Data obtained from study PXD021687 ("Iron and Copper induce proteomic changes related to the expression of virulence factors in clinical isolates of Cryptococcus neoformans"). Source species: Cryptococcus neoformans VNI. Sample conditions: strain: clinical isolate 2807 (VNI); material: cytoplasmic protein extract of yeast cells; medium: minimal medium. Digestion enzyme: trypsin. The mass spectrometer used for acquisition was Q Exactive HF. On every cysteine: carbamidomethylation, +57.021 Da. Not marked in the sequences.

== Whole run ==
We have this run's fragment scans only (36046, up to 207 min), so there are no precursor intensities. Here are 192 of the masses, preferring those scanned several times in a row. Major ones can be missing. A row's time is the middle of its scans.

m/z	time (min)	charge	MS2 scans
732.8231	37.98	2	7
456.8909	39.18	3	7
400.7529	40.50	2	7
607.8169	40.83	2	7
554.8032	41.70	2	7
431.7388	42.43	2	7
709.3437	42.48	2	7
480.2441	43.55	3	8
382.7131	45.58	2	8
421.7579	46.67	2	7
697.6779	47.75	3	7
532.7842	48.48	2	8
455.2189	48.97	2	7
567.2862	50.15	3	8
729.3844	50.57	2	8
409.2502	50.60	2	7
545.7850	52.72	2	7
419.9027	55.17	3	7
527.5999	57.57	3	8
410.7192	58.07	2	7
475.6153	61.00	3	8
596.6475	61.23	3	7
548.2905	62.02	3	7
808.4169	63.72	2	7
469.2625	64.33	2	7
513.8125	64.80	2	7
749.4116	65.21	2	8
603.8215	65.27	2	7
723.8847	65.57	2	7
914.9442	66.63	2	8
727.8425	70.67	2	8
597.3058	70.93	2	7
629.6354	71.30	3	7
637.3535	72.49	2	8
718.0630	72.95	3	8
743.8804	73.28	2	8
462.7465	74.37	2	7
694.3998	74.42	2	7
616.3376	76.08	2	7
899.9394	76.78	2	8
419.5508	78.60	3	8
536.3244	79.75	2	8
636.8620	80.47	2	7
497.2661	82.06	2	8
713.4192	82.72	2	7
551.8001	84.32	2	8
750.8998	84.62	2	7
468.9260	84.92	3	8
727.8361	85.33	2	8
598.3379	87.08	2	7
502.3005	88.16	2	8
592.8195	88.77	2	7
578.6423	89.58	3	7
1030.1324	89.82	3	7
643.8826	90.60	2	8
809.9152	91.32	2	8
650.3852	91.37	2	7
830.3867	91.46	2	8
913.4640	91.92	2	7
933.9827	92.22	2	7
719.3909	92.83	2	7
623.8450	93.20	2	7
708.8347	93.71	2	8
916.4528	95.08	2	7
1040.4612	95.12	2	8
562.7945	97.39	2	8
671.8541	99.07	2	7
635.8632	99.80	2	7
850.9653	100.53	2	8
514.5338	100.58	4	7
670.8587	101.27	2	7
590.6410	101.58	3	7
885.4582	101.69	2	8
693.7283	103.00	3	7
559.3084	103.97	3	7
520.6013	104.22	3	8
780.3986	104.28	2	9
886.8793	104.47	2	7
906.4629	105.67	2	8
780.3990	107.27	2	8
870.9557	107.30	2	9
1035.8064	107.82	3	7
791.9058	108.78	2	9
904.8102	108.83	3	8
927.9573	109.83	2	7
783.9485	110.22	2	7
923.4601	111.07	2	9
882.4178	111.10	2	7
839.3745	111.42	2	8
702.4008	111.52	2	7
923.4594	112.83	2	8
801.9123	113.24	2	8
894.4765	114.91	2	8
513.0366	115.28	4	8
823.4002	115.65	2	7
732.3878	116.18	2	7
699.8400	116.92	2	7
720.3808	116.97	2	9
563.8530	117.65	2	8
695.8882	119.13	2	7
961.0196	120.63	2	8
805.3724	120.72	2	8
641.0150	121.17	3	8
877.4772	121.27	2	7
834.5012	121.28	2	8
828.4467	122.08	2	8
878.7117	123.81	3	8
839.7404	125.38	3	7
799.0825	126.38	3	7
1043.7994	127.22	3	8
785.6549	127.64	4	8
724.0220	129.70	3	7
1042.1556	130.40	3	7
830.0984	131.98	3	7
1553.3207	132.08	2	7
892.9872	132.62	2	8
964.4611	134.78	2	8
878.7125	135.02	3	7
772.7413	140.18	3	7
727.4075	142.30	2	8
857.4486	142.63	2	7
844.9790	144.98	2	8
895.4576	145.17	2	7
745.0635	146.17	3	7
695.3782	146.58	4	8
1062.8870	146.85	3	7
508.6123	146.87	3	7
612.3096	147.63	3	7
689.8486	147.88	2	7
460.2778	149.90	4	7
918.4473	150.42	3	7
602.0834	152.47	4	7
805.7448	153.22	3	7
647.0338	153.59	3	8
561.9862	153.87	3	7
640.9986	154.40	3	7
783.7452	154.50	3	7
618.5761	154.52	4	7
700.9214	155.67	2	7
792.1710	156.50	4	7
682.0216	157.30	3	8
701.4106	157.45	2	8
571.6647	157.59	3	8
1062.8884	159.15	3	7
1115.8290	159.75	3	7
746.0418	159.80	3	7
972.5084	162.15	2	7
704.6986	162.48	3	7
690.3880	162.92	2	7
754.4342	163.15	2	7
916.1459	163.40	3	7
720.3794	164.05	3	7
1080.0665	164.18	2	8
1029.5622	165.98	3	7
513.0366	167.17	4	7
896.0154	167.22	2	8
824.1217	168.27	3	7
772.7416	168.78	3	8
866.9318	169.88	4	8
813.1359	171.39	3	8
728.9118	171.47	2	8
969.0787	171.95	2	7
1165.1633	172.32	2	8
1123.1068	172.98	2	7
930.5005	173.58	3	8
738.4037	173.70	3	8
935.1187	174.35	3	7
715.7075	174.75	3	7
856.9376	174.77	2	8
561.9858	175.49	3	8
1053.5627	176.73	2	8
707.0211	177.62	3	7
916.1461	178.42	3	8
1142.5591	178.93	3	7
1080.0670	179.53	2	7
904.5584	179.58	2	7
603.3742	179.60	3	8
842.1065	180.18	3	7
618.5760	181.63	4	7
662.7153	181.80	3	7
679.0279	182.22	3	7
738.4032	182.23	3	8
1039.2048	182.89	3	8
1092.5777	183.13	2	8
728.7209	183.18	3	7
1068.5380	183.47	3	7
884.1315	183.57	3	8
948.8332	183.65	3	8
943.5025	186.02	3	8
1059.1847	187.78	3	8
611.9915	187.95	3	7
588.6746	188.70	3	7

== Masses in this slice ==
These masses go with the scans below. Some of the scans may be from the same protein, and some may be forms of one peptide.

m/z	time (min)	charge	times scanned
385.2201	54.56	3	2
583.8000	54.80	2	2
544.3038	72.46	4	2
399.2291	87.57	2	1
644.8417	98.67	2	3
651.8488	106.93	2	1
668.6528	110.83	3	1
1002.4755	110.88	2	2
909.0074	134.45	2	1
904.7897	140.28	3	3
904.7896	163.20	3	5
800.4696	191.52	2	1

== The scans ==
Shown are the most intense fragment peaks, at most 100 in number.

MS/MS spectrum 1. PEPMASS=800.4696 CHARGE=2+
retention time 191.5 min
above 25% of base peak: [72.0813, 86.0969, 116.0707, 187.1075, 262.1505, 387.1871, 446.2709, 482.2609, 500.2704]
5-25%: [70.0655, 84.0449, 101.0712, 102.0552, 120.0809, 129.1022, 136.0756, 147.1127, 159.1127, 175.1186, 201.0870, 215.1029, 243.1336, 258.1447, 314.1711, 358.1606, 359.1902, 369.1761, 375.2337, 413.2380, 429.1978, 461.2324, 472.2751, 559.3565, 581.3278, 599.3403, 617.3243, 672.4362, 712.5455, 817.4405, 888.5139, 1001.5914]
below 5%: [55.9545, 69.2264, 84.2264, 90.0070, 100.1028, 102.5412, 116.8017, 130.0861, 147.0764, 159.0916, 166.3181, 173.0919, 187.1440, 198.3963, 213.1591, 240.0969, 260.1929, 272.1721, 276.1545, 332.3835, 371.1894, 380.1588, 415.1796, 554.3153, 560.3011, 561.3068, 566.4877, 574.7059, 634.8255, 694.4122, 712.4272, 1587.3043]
Explained peaks: 86.0969 [L/I immonium], 187.1075 [b2], 446.2709 [y4], 262.1505 [y2], 387.1871 [b4], 500.2704 [b5], 482.2609 [b5-H2O], 72.0813 [V immonium], 599.3403 [b6], 581.3278 [b6-H2O], 375.2337 [y3], 559.3565 [y5], 314.1711 [int(AEL)], 201.0870 [int(AE)], 159.1127 [a2], 369.1761 [b4-H2O], 258.1447 [b3], 672.4362 [y6], 888.5139 [y8], 413.2380 [int(VAEL)], 84.0449 [E-H2O immonium], 102.0552 [E immonium], 472.2751 [a5], 175.1186 [y1], 243.1336 [int(EL)], 1001.5914 [y9], 359.1902 [a4], 173.0919 [int(AE-CO)], 213.1591 [int(LV)], 712.4272 [b7], 694.4122 [b7-H2O]
Top hit: SVAELVISEIIALSR
Reliability: near certain, 99%

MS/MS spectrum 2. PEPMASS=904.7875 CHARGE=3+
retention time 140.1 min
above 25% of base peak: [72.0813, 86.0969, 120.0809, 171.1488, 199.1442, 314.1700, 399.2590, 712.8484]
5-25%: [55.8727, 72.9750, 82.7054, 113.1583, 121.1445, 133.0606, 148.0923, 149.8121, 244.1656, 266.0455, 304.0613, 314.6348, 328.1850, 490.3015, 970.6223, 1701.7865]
Explained peaks: 171.1488 [a2], 314.1700 [b3], 199.1442 [b2], 72.0813 [V immonium], 86.0969 [L/I immonium], 120.0809 [F immonium], 244.1656 [y2], 328.1850 [int(VDL)], 490.3015 [y4]
Top hit: VVDLSALCDALESDHLAGAAVDVFPK
Reliability: toss-up, 60%

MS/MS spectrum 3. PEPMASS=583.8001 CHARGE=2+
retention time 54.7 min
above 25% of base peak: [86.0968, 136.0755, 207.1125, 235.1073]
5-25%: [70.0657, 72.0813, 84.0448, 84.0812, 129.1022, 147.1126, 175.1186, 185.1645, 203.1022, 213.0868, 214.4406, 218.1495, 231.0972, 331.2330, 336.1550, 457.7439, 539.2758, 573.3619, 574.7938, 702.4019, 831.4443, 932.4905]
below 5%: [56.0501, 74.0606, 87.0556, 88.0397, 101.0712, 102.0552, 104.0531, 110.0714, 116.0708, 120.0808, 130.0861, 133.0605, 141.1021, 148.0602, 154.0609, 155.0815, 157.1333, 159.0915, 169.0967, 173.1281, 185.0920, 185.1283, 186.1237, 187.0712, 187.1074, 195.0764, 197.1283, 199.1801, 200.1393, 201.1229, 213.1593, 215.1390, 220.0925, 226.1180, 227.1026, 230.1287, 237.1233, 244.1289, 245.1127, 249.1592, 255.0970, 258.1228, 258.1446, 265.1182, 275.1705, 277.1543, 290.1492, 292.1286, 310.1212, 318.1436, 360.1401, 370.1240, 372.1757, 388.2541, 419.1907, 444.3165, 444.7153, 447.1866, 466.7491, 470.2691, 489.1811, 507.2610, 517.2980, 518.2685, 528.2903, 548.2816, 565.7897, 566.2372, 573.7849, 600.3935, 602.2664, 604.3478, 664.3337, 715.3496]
Explained peaks: 207.1125 [a2], 136.0755 [Y immonium], 235.1073 [b2], 86.0968 [L/I immonium], 574.7938 [precursor-H2O++], 218.1495 [y2], 147.1126 [y1], 129.1022 [y1-H2O], 702.4019 [y6], 336.1550 [b3], 231.0972 [int(TE)], 932.4905 [y8], 539.2758 [y9-H2O++], 331.2330 [y3], 457.7439 [y8-H2O++], 84.0448 [E-H2O immonium], 573.3619 [y5], 213.0868 [int(TE-H2O)], 84.0812 [K-NH3 immonium], 831.4443 [y7], 203.1022 [int(TE-CO)], 130.0861 [y1-NH3], 466.7491 [y8++], 74.0606 [T immonium], 102.0552 [E immonium], 201.1229 [y2-NH3], 265.1182 [int(YT)], 444.3165 [y4], 318.1436 [b3-H2O], 237.1233 [int(YT-CO)], 447.1866 [b4-H2O], 200.1393 [y2-H2O], 548.2816 [y9++], 185.1283 [int(IA)], 372.1757 [int(EEL)], 489.1811 [int(TEEE)], 157.1333 [int(IA-CO)], 360.1401 [int(TEE)]
Top hit: AYTEEELIAK
Reliability: near certain, 99%

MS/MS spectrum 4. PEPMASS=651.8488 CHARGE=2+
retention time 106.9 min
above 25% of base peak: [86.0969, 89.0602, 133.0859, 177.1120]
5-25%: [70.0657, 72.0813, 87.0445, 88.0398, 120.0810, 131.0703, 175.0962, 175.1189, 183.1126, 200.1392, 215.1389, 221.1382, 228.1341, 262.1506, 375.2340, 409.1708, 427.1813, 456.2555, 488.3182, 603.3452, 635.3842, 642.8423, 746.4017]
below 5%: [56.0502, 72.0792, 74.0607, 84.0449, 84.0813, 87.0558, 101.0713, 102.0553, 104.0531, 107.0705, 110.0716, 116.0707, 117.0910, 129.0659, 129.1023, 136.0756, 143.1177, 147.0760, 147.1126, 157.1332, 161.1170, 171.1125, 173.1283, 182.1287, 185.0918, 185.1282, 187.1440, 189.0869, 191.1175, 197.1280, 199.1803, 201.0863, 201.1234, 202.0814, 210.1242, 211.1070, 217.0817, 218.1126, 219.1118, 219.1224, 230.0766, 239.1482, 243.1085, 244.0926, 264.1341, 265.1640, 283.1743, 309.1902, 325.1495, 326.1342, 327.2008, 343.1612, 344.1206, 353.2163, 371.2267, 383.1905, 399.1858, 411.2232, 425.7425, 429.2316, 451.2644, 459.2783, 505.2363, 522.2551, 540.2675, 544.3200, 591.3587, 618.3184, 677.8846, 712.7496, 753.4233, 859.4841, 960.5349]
Explained peaks: 86.0969 [L/I immonium], 200.1392 [a2], 72.0813 [V immonium], 642.8423 [precursor-H2O++], 228.1341 [b2], 746.4017 [y6], 427.1813 [b4-NH3], 603.3452 [y5], 262.1506 [y2], 175.1189 [y1], 88.0398 [D immonium], 488.3182 [y4], 375.2340 [y3], 101.0713 [a1], 211.1070 [b2-NH3], 210.1242 [b2-H2O], 84.0449 [Q-NH3 immonium], 325.1495 [b3-H2O], 326.1342 [b3-NH3], 343.1612 [b3], 859.4841 [y7], 74.0607 [T immonium], 540.2675 [b5-NH3], 960.5349 [y8], 429.2316 [int(VDTL)]
Top hit: QVDTLE[+14.0157]DLLSR
Reliability: very likely, 90%

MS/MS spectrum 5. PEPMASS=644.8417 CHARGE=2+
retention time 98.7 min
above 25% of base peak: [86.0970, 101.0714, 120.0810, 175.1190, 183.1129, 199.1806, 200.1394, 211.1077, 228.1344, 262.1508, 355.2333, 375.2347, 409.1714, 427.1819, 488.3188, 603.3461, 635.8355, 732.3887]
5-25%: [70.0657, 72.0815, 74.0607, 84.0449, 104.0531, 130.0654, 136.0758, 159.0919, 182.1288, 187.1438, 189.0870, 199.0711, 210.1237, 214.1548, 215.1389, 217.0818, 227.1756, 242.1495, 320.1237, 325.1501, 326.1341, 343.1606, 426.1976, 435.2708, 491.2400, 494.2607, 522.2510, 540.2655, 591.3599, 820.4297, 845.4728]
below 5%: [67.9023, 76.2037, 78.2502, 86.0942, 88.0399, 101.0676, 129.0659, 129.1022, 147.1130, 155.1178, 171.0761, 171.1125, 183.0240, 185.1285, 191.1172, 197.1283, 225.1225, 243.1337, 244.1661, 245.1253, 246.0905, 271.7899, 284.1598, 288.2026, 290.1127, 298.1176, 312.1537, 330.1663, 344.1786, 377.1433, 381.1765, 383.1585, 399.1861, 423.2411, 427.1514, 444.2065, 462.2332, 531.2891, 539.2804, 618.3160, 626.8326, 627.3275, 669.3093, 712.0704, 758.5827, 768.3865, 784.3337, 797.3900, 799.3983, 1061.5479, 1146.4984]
Against scan 4, this peptide measures about 14.01 Da lighter. Shared peaks include that scan's b2, b3, y1, y2, y3, y4 and y5. Moved by the same mass: scan 4's y6 to 732.3887, y7 to 845.4728.
Explained peaks: 200.1394 [a2], 635.8355 [precursor-H2O++], 427.1819 [b4-NH3], 86.0970 [L/I immonium], 732.3887 [y6], 101.0714 [a1], 228.1344 [b2], 603.3461 [y5], 262.1508 [y2], 175.1190 [y1], 375.2347 [y3], 211.1077 [b2-NH3], 199.1806 [int(LL-CO)], 488.3188 [y4], 210.1237 [b2-H2O], 326.1341 [b3-NH3], 189.0870 [int(DT-CO)], 227.1756 [int(LL)], 72.0815 [V immonium], 845.4728 [y7], 325.1501 [b3-H2O], 84.0449 [E-H2O immonium], 540.2655 [b5-NH3], 217.0818 [int(DT)], 74.0607 [T immonium], 187.1438 [int(TL-CO)], 343.1606 [b3], 215.1389 [int(TL)], 426.1976 [b4-H2O], 199.0711 [int(DT-H2O)], 1061.5479 [y9], 539.2804 [b5-H2O], 197.1283 [int(TL-H2O)], 444.2065 [b4], 243.1337 [int(LE)], 312.1537 [int(DTL-H2O)], 88.0399 [D immonium], 669.3093 [b6-NH3], 784.3337 [b7-NH3], 225.1225 [int(LE-H2O)], 330.1663 [int(DTL)], 344.1786 [int(TLE)], 423.2411 [y7++], 245.1253 [y2-NH3]
Top hit: QVDTLEDLLSR
Reliability: near certain, 99%

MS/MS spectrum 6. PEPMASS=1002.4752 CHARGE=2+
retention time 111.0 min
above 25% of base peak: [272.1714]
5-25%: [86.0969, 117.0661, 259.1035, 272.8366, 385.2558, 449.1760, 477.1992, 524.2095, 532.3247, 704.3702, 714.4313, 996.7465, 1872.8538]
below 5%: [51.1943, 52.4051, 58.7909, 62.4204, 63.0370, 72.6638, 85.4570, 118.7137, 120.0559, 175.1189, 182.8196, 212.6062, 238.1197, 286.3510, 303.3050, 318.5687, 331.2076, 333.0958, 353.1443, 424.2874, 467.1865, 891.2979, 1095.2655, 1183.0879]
Explained peaks: 272.1714 [y2], 524.2095 [b6-H2O], 385.2558 [y3], 532.3247 [y4], 704.3702 [y6], 259.1035 [int(GSN)], 86.0969 [L/I immonium], 353.1443 [b4-H2O], 175.1189 [y1], 467.1865 [b5-H2O]
Top hit: EPGSNGPGFNETLGDFIPR
Reliability: very likely, 90%

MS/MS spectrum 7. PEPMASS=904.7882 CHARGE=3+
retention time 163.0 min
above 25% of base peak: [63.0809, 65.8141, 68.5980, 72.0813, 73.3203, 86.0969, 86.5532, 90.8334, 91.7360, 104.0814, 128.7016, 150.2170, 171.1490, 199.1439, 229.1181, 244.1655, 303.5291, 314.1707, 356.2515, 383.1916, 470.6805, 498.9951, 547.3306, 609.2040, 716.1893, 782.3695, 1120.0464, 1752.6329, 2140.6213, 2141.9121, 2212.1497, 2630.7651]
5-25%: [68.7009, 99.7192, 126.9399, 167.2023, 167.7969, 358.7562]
Explained peaks: 72.0813 [V immonium], 86.0969 [L/I immonium], 199.1439 [b2], 171.1490 [a2], 314.1707 [b3], 244.1655 [y2]
Top hit: VVDLSALCDALESDHLAGAAVDVFPK
Reliability: toss-up, 60%

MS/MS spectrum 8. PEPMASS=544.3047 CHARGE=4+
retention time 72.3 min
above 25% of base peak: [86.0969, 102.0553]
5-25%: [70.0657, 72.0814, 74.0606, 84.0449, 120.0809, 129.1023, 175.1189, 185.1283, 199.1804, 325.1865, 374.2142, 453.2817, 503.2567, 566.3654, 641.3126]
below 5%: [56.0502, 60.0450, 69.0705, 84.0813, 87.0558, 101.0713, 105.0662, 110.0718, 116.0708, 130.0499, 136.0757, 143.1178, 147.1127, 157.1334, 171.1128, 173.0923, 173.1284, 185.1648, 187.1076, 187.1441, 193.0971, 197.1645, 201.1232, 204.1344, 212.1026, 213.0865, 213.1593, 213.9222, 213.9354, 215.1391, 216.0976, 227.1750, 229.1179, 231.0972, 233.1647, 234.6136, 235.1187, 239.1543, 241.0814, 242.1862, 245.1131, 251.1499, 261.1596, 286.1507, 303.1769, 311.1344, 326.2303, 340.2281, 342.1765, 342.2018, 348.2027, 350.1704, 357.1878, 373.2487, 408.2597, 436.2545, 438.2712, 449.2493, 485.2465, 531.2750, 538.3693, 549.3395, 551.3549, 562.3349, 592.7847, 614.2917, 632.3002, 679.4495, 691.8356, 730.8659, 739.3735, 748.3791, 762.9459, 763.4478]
Explained peaks: 86.0969 [L/I immonium], 102.0553 [E immonium], 503.2567 [y4], 566.3654 [b5], 374.2142 [y3], 74.0606 [T immonium], 84.0449 [E-H2O immonium], 70.0657 [P immonium], 175.1189 [y1], 641.3126 [y12++], 325.1865 [int(IPN)], 199.1804 [int(LI-CO)], 453.2817 [b4], 303.1769 [y2], 235.1187 [int(PH)], 549.3395 [b5-NH3], 632.3002 [y5], 242.1862 [b2], 212.1026 [int(PN)], 84.0813 [K-NH3 immonium], 227.1750 [int(LI)], 679.4495 [b6], 215.1391 [int(LT)], 592.7847 [y11++], 748.3791 [y14++], 538.3693 [a5], 101.0713 [Q immonium], 187.1441 [int(LT-CO)], 438.2712 [int(IPNL)], 286.1507 [y2-NH3], 340.2281 [b6++], 110.0718 [H immonium], 60.0450 [S immonium], 739.3735 [y14-H2O++], 449.2493 [int(LTPH)], 231.0972 [int(TE)], 171.1128 [int(IG)], 485.2465 [y4-H2O], 614.2917 [y5-H2O], 348.2027 [int(PHI)], 763.4478 [b15-H2O++ isotope], 87.0558 [N immonium], 357.1878 [y3-NH3], 691.8356 [y13++], 762.9459 [b15-H2O++], 213.0865 [int(TE-H2O)], 143.1178 [int(IG-CO)], 436.2545 [b4-NH3], 251.1499 [int(HI)], 551.3549 [int(PNLIL)]
Top hit: KIPNLILTPHIGGSTEEAQR
Reliability: near certain, 99%

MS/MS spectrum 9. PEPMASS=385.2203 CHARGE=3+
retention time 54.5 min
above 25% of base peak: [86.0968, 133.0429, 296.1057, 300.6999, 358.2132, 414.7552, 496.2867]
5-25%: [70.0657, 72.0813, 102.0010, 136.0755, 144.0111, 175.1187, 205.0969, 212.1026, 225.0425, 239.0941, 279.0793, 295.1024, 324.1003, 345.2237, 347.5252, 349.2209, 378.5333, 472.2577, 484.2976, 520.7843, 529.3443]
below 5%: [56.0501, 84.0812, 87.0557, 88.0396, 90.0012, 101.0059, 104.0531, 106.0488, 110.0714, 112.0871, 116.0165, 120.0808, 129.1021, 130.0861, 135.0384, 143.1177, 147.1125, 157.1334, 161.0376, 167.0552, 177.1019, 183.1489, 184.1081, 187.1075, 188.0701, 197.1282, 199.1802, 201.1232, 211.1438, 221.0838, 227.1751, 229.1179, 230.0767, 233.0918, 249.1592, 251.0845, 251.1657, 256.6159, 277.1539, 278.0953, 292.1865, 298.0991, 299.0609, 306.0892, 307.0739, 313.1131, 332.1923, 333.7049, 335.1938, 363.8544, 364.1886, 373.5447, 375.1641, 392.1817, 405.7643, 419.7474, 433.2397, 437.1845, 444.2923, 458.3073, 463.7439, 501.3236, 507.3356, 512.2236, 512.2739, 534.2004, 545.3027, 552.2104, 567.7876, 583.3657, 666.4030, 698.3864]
Explained peaks: 86.0968 [L/I immonium], 520.7843 [y9++], 70.0657 [P immonium], 347.5252 [y9+++], 175.1187 [y1], 136.0755 [Y immonium], 345.2237 [y3], 529.3443 [y5], 472.2577 [y8++], 458.3073 [y4], 112.0871 [R-NH3 immonium], 666.4030 [y6], 333.7049 [y6++], 87.0557 [N immonium], 375.1641 [int(PNY)], 110.0714 [H immonium], 183.1489 [a2], 512.2739 [y9-NH3++], 512.2236 [int(PNYH)], 211.1438 [b2], 463.7439 [y8-NH3++]
Top hit: LPNYHAIGIR
Reliability: near certain, 99%

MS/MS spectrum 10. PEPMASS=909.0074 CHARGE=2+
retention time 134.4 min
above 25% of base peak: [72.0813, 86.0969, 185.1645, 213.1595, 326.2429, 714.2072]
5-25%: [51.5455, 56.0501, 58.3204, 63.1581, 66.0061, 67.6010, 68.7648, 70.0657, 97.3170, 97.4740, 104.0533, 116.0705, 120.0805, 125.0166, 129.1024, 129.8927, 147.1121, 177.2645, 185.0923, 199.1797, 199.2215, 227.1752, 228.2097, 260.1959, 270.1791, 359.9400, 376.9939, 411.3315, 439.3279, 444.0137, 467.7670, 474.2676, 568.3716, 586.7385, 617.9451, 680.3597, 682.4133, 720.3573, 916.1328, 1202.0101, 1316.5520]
Explained peaks: 326.2429 [b3], 86.0969 [L/I immonium], 213.1595 [b2], 72.0813 [V immonium], 185.1645 [a2], 568.3716 [b5], 199.1797 [int(LL-CO)], 411.3315 [a4], 439.3279 [b4], 260.1959 [y2], 682.4133 [b6], 680.3597 [y6], 129.1024 [y1-H2O], 227.1752 [int(LL)], 147.1121 [y1]
Top hit: VLLLENINLDAADYLK
Reliability: near certain, 99%

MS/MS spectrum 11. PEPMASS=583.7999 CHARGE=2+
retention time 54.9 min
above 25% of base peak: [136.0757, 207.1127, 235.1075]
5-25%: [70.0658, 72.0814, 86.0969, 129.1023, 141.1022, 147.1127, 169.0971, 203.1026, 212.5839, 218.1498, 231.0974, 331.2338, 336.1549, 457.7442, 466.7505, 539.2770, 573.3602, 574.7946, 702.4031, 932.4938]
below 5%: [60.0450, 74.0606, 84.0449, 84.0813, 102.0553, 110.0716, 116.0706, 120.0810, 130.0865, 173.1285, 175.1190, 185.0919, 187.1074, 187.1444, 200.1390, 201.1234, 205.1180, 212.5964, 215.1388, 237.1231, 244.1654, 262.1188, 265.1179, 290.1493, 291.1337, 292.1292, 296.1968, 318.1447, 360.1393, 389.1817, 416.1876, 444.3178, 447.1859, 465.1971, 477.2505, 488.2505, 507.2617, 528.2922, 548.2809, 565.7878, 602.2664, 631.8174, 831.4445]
Same precursor as scan 3 and at about the same time. The peaks in common include that scan's y3, y4, y5, y6, y7, y8, y8++ and y9++.
Explained peaks: 207.1127 [a2], 235.1075 [b2], 136.0757 [Y immonium], 574.7946 [precursor-H2O++], 218.1498 [y2], 147.1127 [y1], 702.4031 [y6], 86.0969 [L/I immonium], 336.1549 [b3], 231.0974 [int(TE)], 932.4938 [y8], 129.1023 [y1-H2O], 457.7442 [y8-H2O++], 331.2338 [y3], 466.7505 [y8++], 539.2770 [y9-H2O++], 573.3602 [y5], 203.1026 [int(TE-CO)], 84.0449 [E-H2O immonium], 831.4445 [y7], 444.3178 [y4], 265.1179 [int(YT)], 74.0606 [T immonium], 318.1447 [b3-H2O], 130.0865 [y1-NH3], 548.2809 [y9++], 447.1859 [b4-H2O], 84.0813 [K-NH3 immonium], 200.1390 [y2-H2O], 360.1393 [int(TEE)], 102.0553 [E immonium], 237.1231 [int(YT-CO)], 201.1234 [y2-NH3], 465.1971 [b4]
Top hit: AYTEEELIAK
Reliability: near certain, 99%

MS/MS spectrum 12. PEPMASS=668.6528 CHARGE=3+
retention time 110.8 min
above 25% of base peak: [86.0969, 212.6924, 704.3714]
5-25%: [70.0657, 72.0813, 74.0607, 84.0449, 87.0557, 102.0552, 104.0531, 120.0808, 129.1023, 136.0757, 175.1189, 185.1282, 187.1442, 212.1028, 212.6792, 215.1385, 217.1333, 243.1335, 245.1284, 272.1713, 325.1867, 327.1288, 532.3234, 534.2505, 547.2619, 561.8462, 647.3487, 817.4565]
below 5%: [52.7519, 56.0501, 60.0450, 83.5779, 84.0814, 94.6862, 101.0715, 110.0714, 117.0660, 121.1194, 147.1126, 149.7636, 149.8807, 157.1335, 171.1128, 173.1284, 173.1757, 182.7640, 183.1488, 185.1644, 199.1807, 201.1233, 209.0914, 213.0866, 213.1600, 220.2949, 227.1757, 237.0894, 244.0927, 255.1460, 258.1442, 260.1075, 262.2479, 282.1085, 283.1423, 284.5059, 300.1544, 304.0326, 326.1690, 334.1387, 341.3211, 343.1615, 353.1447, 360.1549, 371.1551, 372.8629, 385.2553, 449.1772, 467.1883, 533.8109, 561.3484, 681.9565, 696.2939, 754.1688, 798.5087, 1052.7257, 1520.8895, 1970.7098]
The same neutral mass as scan 6, at another charge and at about the same time. Recurring here: scan 6's y1, y2, y3, y4 and y6.
Explained peaks: 86.0969 [L/I immonium], 704.3714 [y6], 120.0808 [F immonium], 70.0657 [P immonium], 272.1713 [y2], 102.0552 [a1], 74.0607 [T immonium], 215.1385 [int(TL)], 532.3234 [y4], 187.1442 [int(TL-CO)], 647.3487 [y5], 212.1028 [int(GPG)], 87.0557 [N immonium], 84.0449 [E-H2O immonium], 817.4565 [y7], 175.1189 [y1], 244.0927 [int(NE)], 467.1883 [b5-H2O], 171.1128 [int(LG)], 209.0914 [b2-H2O], 385.2553 [y3], 343.1615 [a4], 353.1447 [b4-H2O], 371.1551 [b4], 696.2939 [b8], 255.1460 [y2-NH3], 60.0450 [S immonium]
Top hit: EPGSNGPGFNETLGDFIPR
Reliability: near certain, 99%

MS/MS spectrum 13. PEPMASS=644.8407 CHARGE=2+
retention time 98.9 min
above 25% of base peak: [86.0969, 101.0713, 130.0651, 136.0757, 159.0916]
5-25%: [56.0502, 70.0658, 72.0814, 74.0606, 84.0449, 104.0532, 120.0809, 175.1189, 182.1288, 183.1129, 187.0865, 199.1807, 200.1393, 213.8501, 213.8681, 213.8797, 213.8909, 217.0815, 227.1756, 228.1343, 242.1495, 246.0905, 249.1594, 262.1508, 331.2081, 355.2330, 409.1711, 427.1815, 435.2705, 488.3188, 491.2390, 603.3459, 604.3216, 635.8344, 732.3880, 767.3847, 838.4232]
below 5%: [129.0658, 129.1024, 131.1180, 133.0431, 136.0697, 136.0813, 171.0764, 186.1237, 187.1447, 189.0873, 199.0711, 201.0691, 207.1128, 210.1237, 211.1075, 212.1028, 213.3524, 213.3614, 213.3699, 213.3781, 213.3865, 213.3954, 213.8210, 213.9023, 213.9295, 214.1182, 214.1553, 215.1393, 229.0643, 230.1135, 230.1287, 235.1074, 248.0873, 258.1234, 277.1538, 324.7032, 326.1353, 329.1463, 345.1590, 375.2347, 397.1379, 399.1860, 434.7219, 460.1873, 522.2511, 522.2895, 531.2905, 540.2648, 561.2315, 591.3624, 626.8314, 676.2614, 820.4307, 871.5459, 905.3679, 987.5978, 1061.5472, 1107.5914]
Same precursor as scan 5 and at about the same time. The peaks in common include scan 5's b2, y1, y2, y3, y4, y5, y6 and y9.
Explained peaks: 86.0969 [L/I immonium], 101.0713 [a1], 200.1393 [a2], 175.1189 [y1], 635.8344 [precursor-H2O++], 84.0449 [E-H2O immonium], 732.3880 [y6], 74.0606 [T immonium], 427.1815 [b4-NH3], 228.1343 [b2], 72.0814 [V immonium], 603.3459 [y5], 262.1508 [y2], 488.3188 [y4], 375.2347 [y3], 210.1237 [b2-H2O], 211.1075 [b2-NH3], 326.1353 [b3-NH3], 1061.5472 [y9], 540.2648 [b5-NH3]
Top hit: QVDTLEDLLSR
Reliability: near certain, 99%
Another precursor seems to contribute: MNVDTDTQWAYLCGVR/3 at m/z 643.63, with 246.0905 [b2], 331.2081 [y3], 345.1590 [b3], 460.1873 [b4], 491.2390 [y4], 561.2315 [b5], 604.3216 [y5], 676.2614 [b6], 767.3847 [y6], 838.4232 [y7], 905.3679 [b8]

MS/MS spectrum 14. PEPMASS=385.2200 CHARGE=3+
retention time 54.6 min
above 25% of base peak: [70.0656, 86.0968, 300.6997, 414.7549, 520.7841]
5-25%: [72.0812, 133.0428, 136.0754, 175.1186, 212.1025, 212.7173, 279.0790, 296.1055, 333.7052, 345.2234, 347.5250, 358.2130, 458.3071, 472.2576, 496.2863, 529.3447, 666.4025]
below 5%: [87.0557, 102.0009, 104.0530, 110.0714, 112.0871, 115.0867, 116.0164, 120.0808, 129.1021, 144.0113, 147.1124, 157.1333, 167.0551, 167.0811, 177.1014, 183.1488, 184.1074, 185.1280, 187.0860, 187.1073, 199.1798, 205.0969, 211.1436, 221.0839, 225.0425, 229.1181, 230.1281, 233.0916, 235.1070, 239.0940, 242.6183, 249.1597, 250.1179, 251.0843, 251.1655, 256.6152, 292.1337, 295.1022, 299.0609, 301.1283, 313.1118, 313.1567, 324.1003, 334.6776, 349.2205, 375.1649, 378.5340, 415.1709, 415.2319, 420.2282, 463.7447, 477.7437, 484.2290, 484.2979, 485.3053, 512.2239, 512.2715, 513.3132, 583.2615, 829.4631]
Same precursor as scan 9 and at about the same time. Shared peaks include scan 9's y3, y4, y5, y6, y6++, y8++, y9++ and y9+++.
Explained peaks: 86.0968 [L/I immonium], 520.7841 [y9++], 70.0656 [P immonium], 345.2234 [y3], 347.5250 [y9+++], 529.3447 [y5], 212.1025 [int(PN)], 175.1186 [y1], 472.2576 [y8++], 458.3071 [y4], 666.4025 [y6], 136.0754 [Y immonium], 333.7052 [y6++], 375.1649 [int(PNY)], 110.0714 [H immonium], 183.1488 [a2], 512.2239 [int(PNYH)], 157.1333 [int(AI-CO)], 512.2715 [y9-NH3++], 185.1280 [int(AI)], 583.2615 [int(PNYHA)], 829.4631 [y7], 184.1074 [int(PN-CO)], 463.7447 [y8-NH3++], 211.1436 [b2], 112.0871 [R-NH3 immonium], 415.2319 [y7++], 313.1567 [b5++], 301.1283 [int(YH)], 415.1709 [int(NYH)], 87.0557 [N immonium]
Top hit: LPNYHAIGIR
Reliability: near certain, 99%

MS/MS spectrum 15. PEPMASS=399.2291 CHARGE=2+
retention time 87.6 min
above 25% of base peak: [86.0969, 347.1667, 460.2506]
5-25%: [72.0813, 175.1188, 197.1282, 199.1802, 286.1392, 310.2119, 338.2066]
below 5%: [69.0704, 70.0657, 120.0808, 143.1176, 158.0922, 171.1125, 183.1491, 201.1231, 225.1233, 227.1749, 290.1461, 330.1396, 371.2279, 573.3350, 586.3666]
Explained peaks: 86.0969 [L/I immonium], 175.1188 [y1], 70.0657 [P immonium], 201.1231 [b2], 290.1461 [y2], 158.0922 [y1-NH3]
Top hit: SIPIPDR
Reliability: long shot, 25%

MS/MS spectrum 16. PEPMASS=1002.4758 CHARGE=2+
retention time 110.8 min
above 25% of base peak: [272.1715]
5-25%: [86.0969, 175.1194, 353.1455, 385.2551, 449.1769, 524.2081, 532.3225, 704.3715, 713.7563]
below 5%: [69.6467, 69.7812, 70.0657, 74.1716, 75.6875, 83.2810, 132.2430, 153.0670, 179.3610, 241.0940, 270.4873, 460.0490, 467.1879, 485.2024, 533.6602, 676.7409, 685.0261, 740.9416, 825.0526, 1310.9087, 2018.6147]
Same neutral mass as scan 12, in a different charge state and at about the same time. Recurring here: scan 12's y1, y2, y3, y4 and y6.
Explained peaks: 272.1715 [y2], 524.2081 [b6-H2O], 385.2551 [y3], 86.0969 [L/I immonium], 532.3225 [y4], 704.3715 [y6], 353.1455 [b4-H2O], 175.1194 [y1], 485.2024 [b5], 467.1879 [b5-H2O], 70.0657 [P immonium]
Top hit: EPGSNGPGFNETLGDFIPR
Reliability: very likely, 90%

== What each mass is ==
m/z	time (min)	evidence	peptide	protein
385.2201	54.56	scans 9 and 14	LPNYHAIGIR	2-oxoglutarate reductase (J9VML7)
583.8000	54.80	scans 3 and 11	AYTEEELIAK	2-oxoglutarate reductase (J9VML7)
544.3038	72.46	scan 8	KIPNLILTPHIGGSTEEAQR	2-oxoglutarate reductase (J9VML7)
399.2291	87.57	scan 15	SIPIPDR (only a guess)	2-oxoglutarate reductase (J9VML7), if the peptide is right
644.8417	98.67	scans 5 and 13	QVDTLEDLLSR	2-oxoglutarate reductase (J9VML7)
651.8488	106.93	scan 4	QVDTLE[+14.0157]DLLSR	2-oxoglutarate reductase (J9VML7)
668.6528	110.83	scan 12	EPGSNGPGFNETLGDFIPR	2-oxoglutarate reductase (J9VML7)
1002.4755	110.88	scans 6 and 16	EPGSNGPGFNETLGDFIPR	2-oxoglutarate reductase (J9VML7)
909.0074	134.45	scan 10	VLLLENINLDAADYLK	2-oxoglutarate reductase (J9VML7)
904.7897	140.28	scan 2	VVDLSALCDALESDHLAGAAVDVFPK (uncertain)	2-oxoglutarate reductase (J9VML7), if the peptide is right
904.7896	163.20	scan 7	VVDLSALCDALESDHLAGAAVDVFPK (uncertain)	2-oxoglutarate reductase (J9VML7), if the peptide is right
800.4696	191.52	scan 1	SVAELVISEIIALSR	2-oxoglutarate reductase (J9VML7)

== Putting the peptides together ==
- Scans 1, 3, 4, 5, 6, 8, 9, 10, 11, 12, 13, 14 and 16: 7 peptides of 2-oxoglutarate reductase (CNAG_00774, J9VML7). These scans cover residues 101-116, 128-147, 198-212, 280-290, 356-374 and 377-396 of its 508 residues. Scans 2, 7 and 15 may belong here too.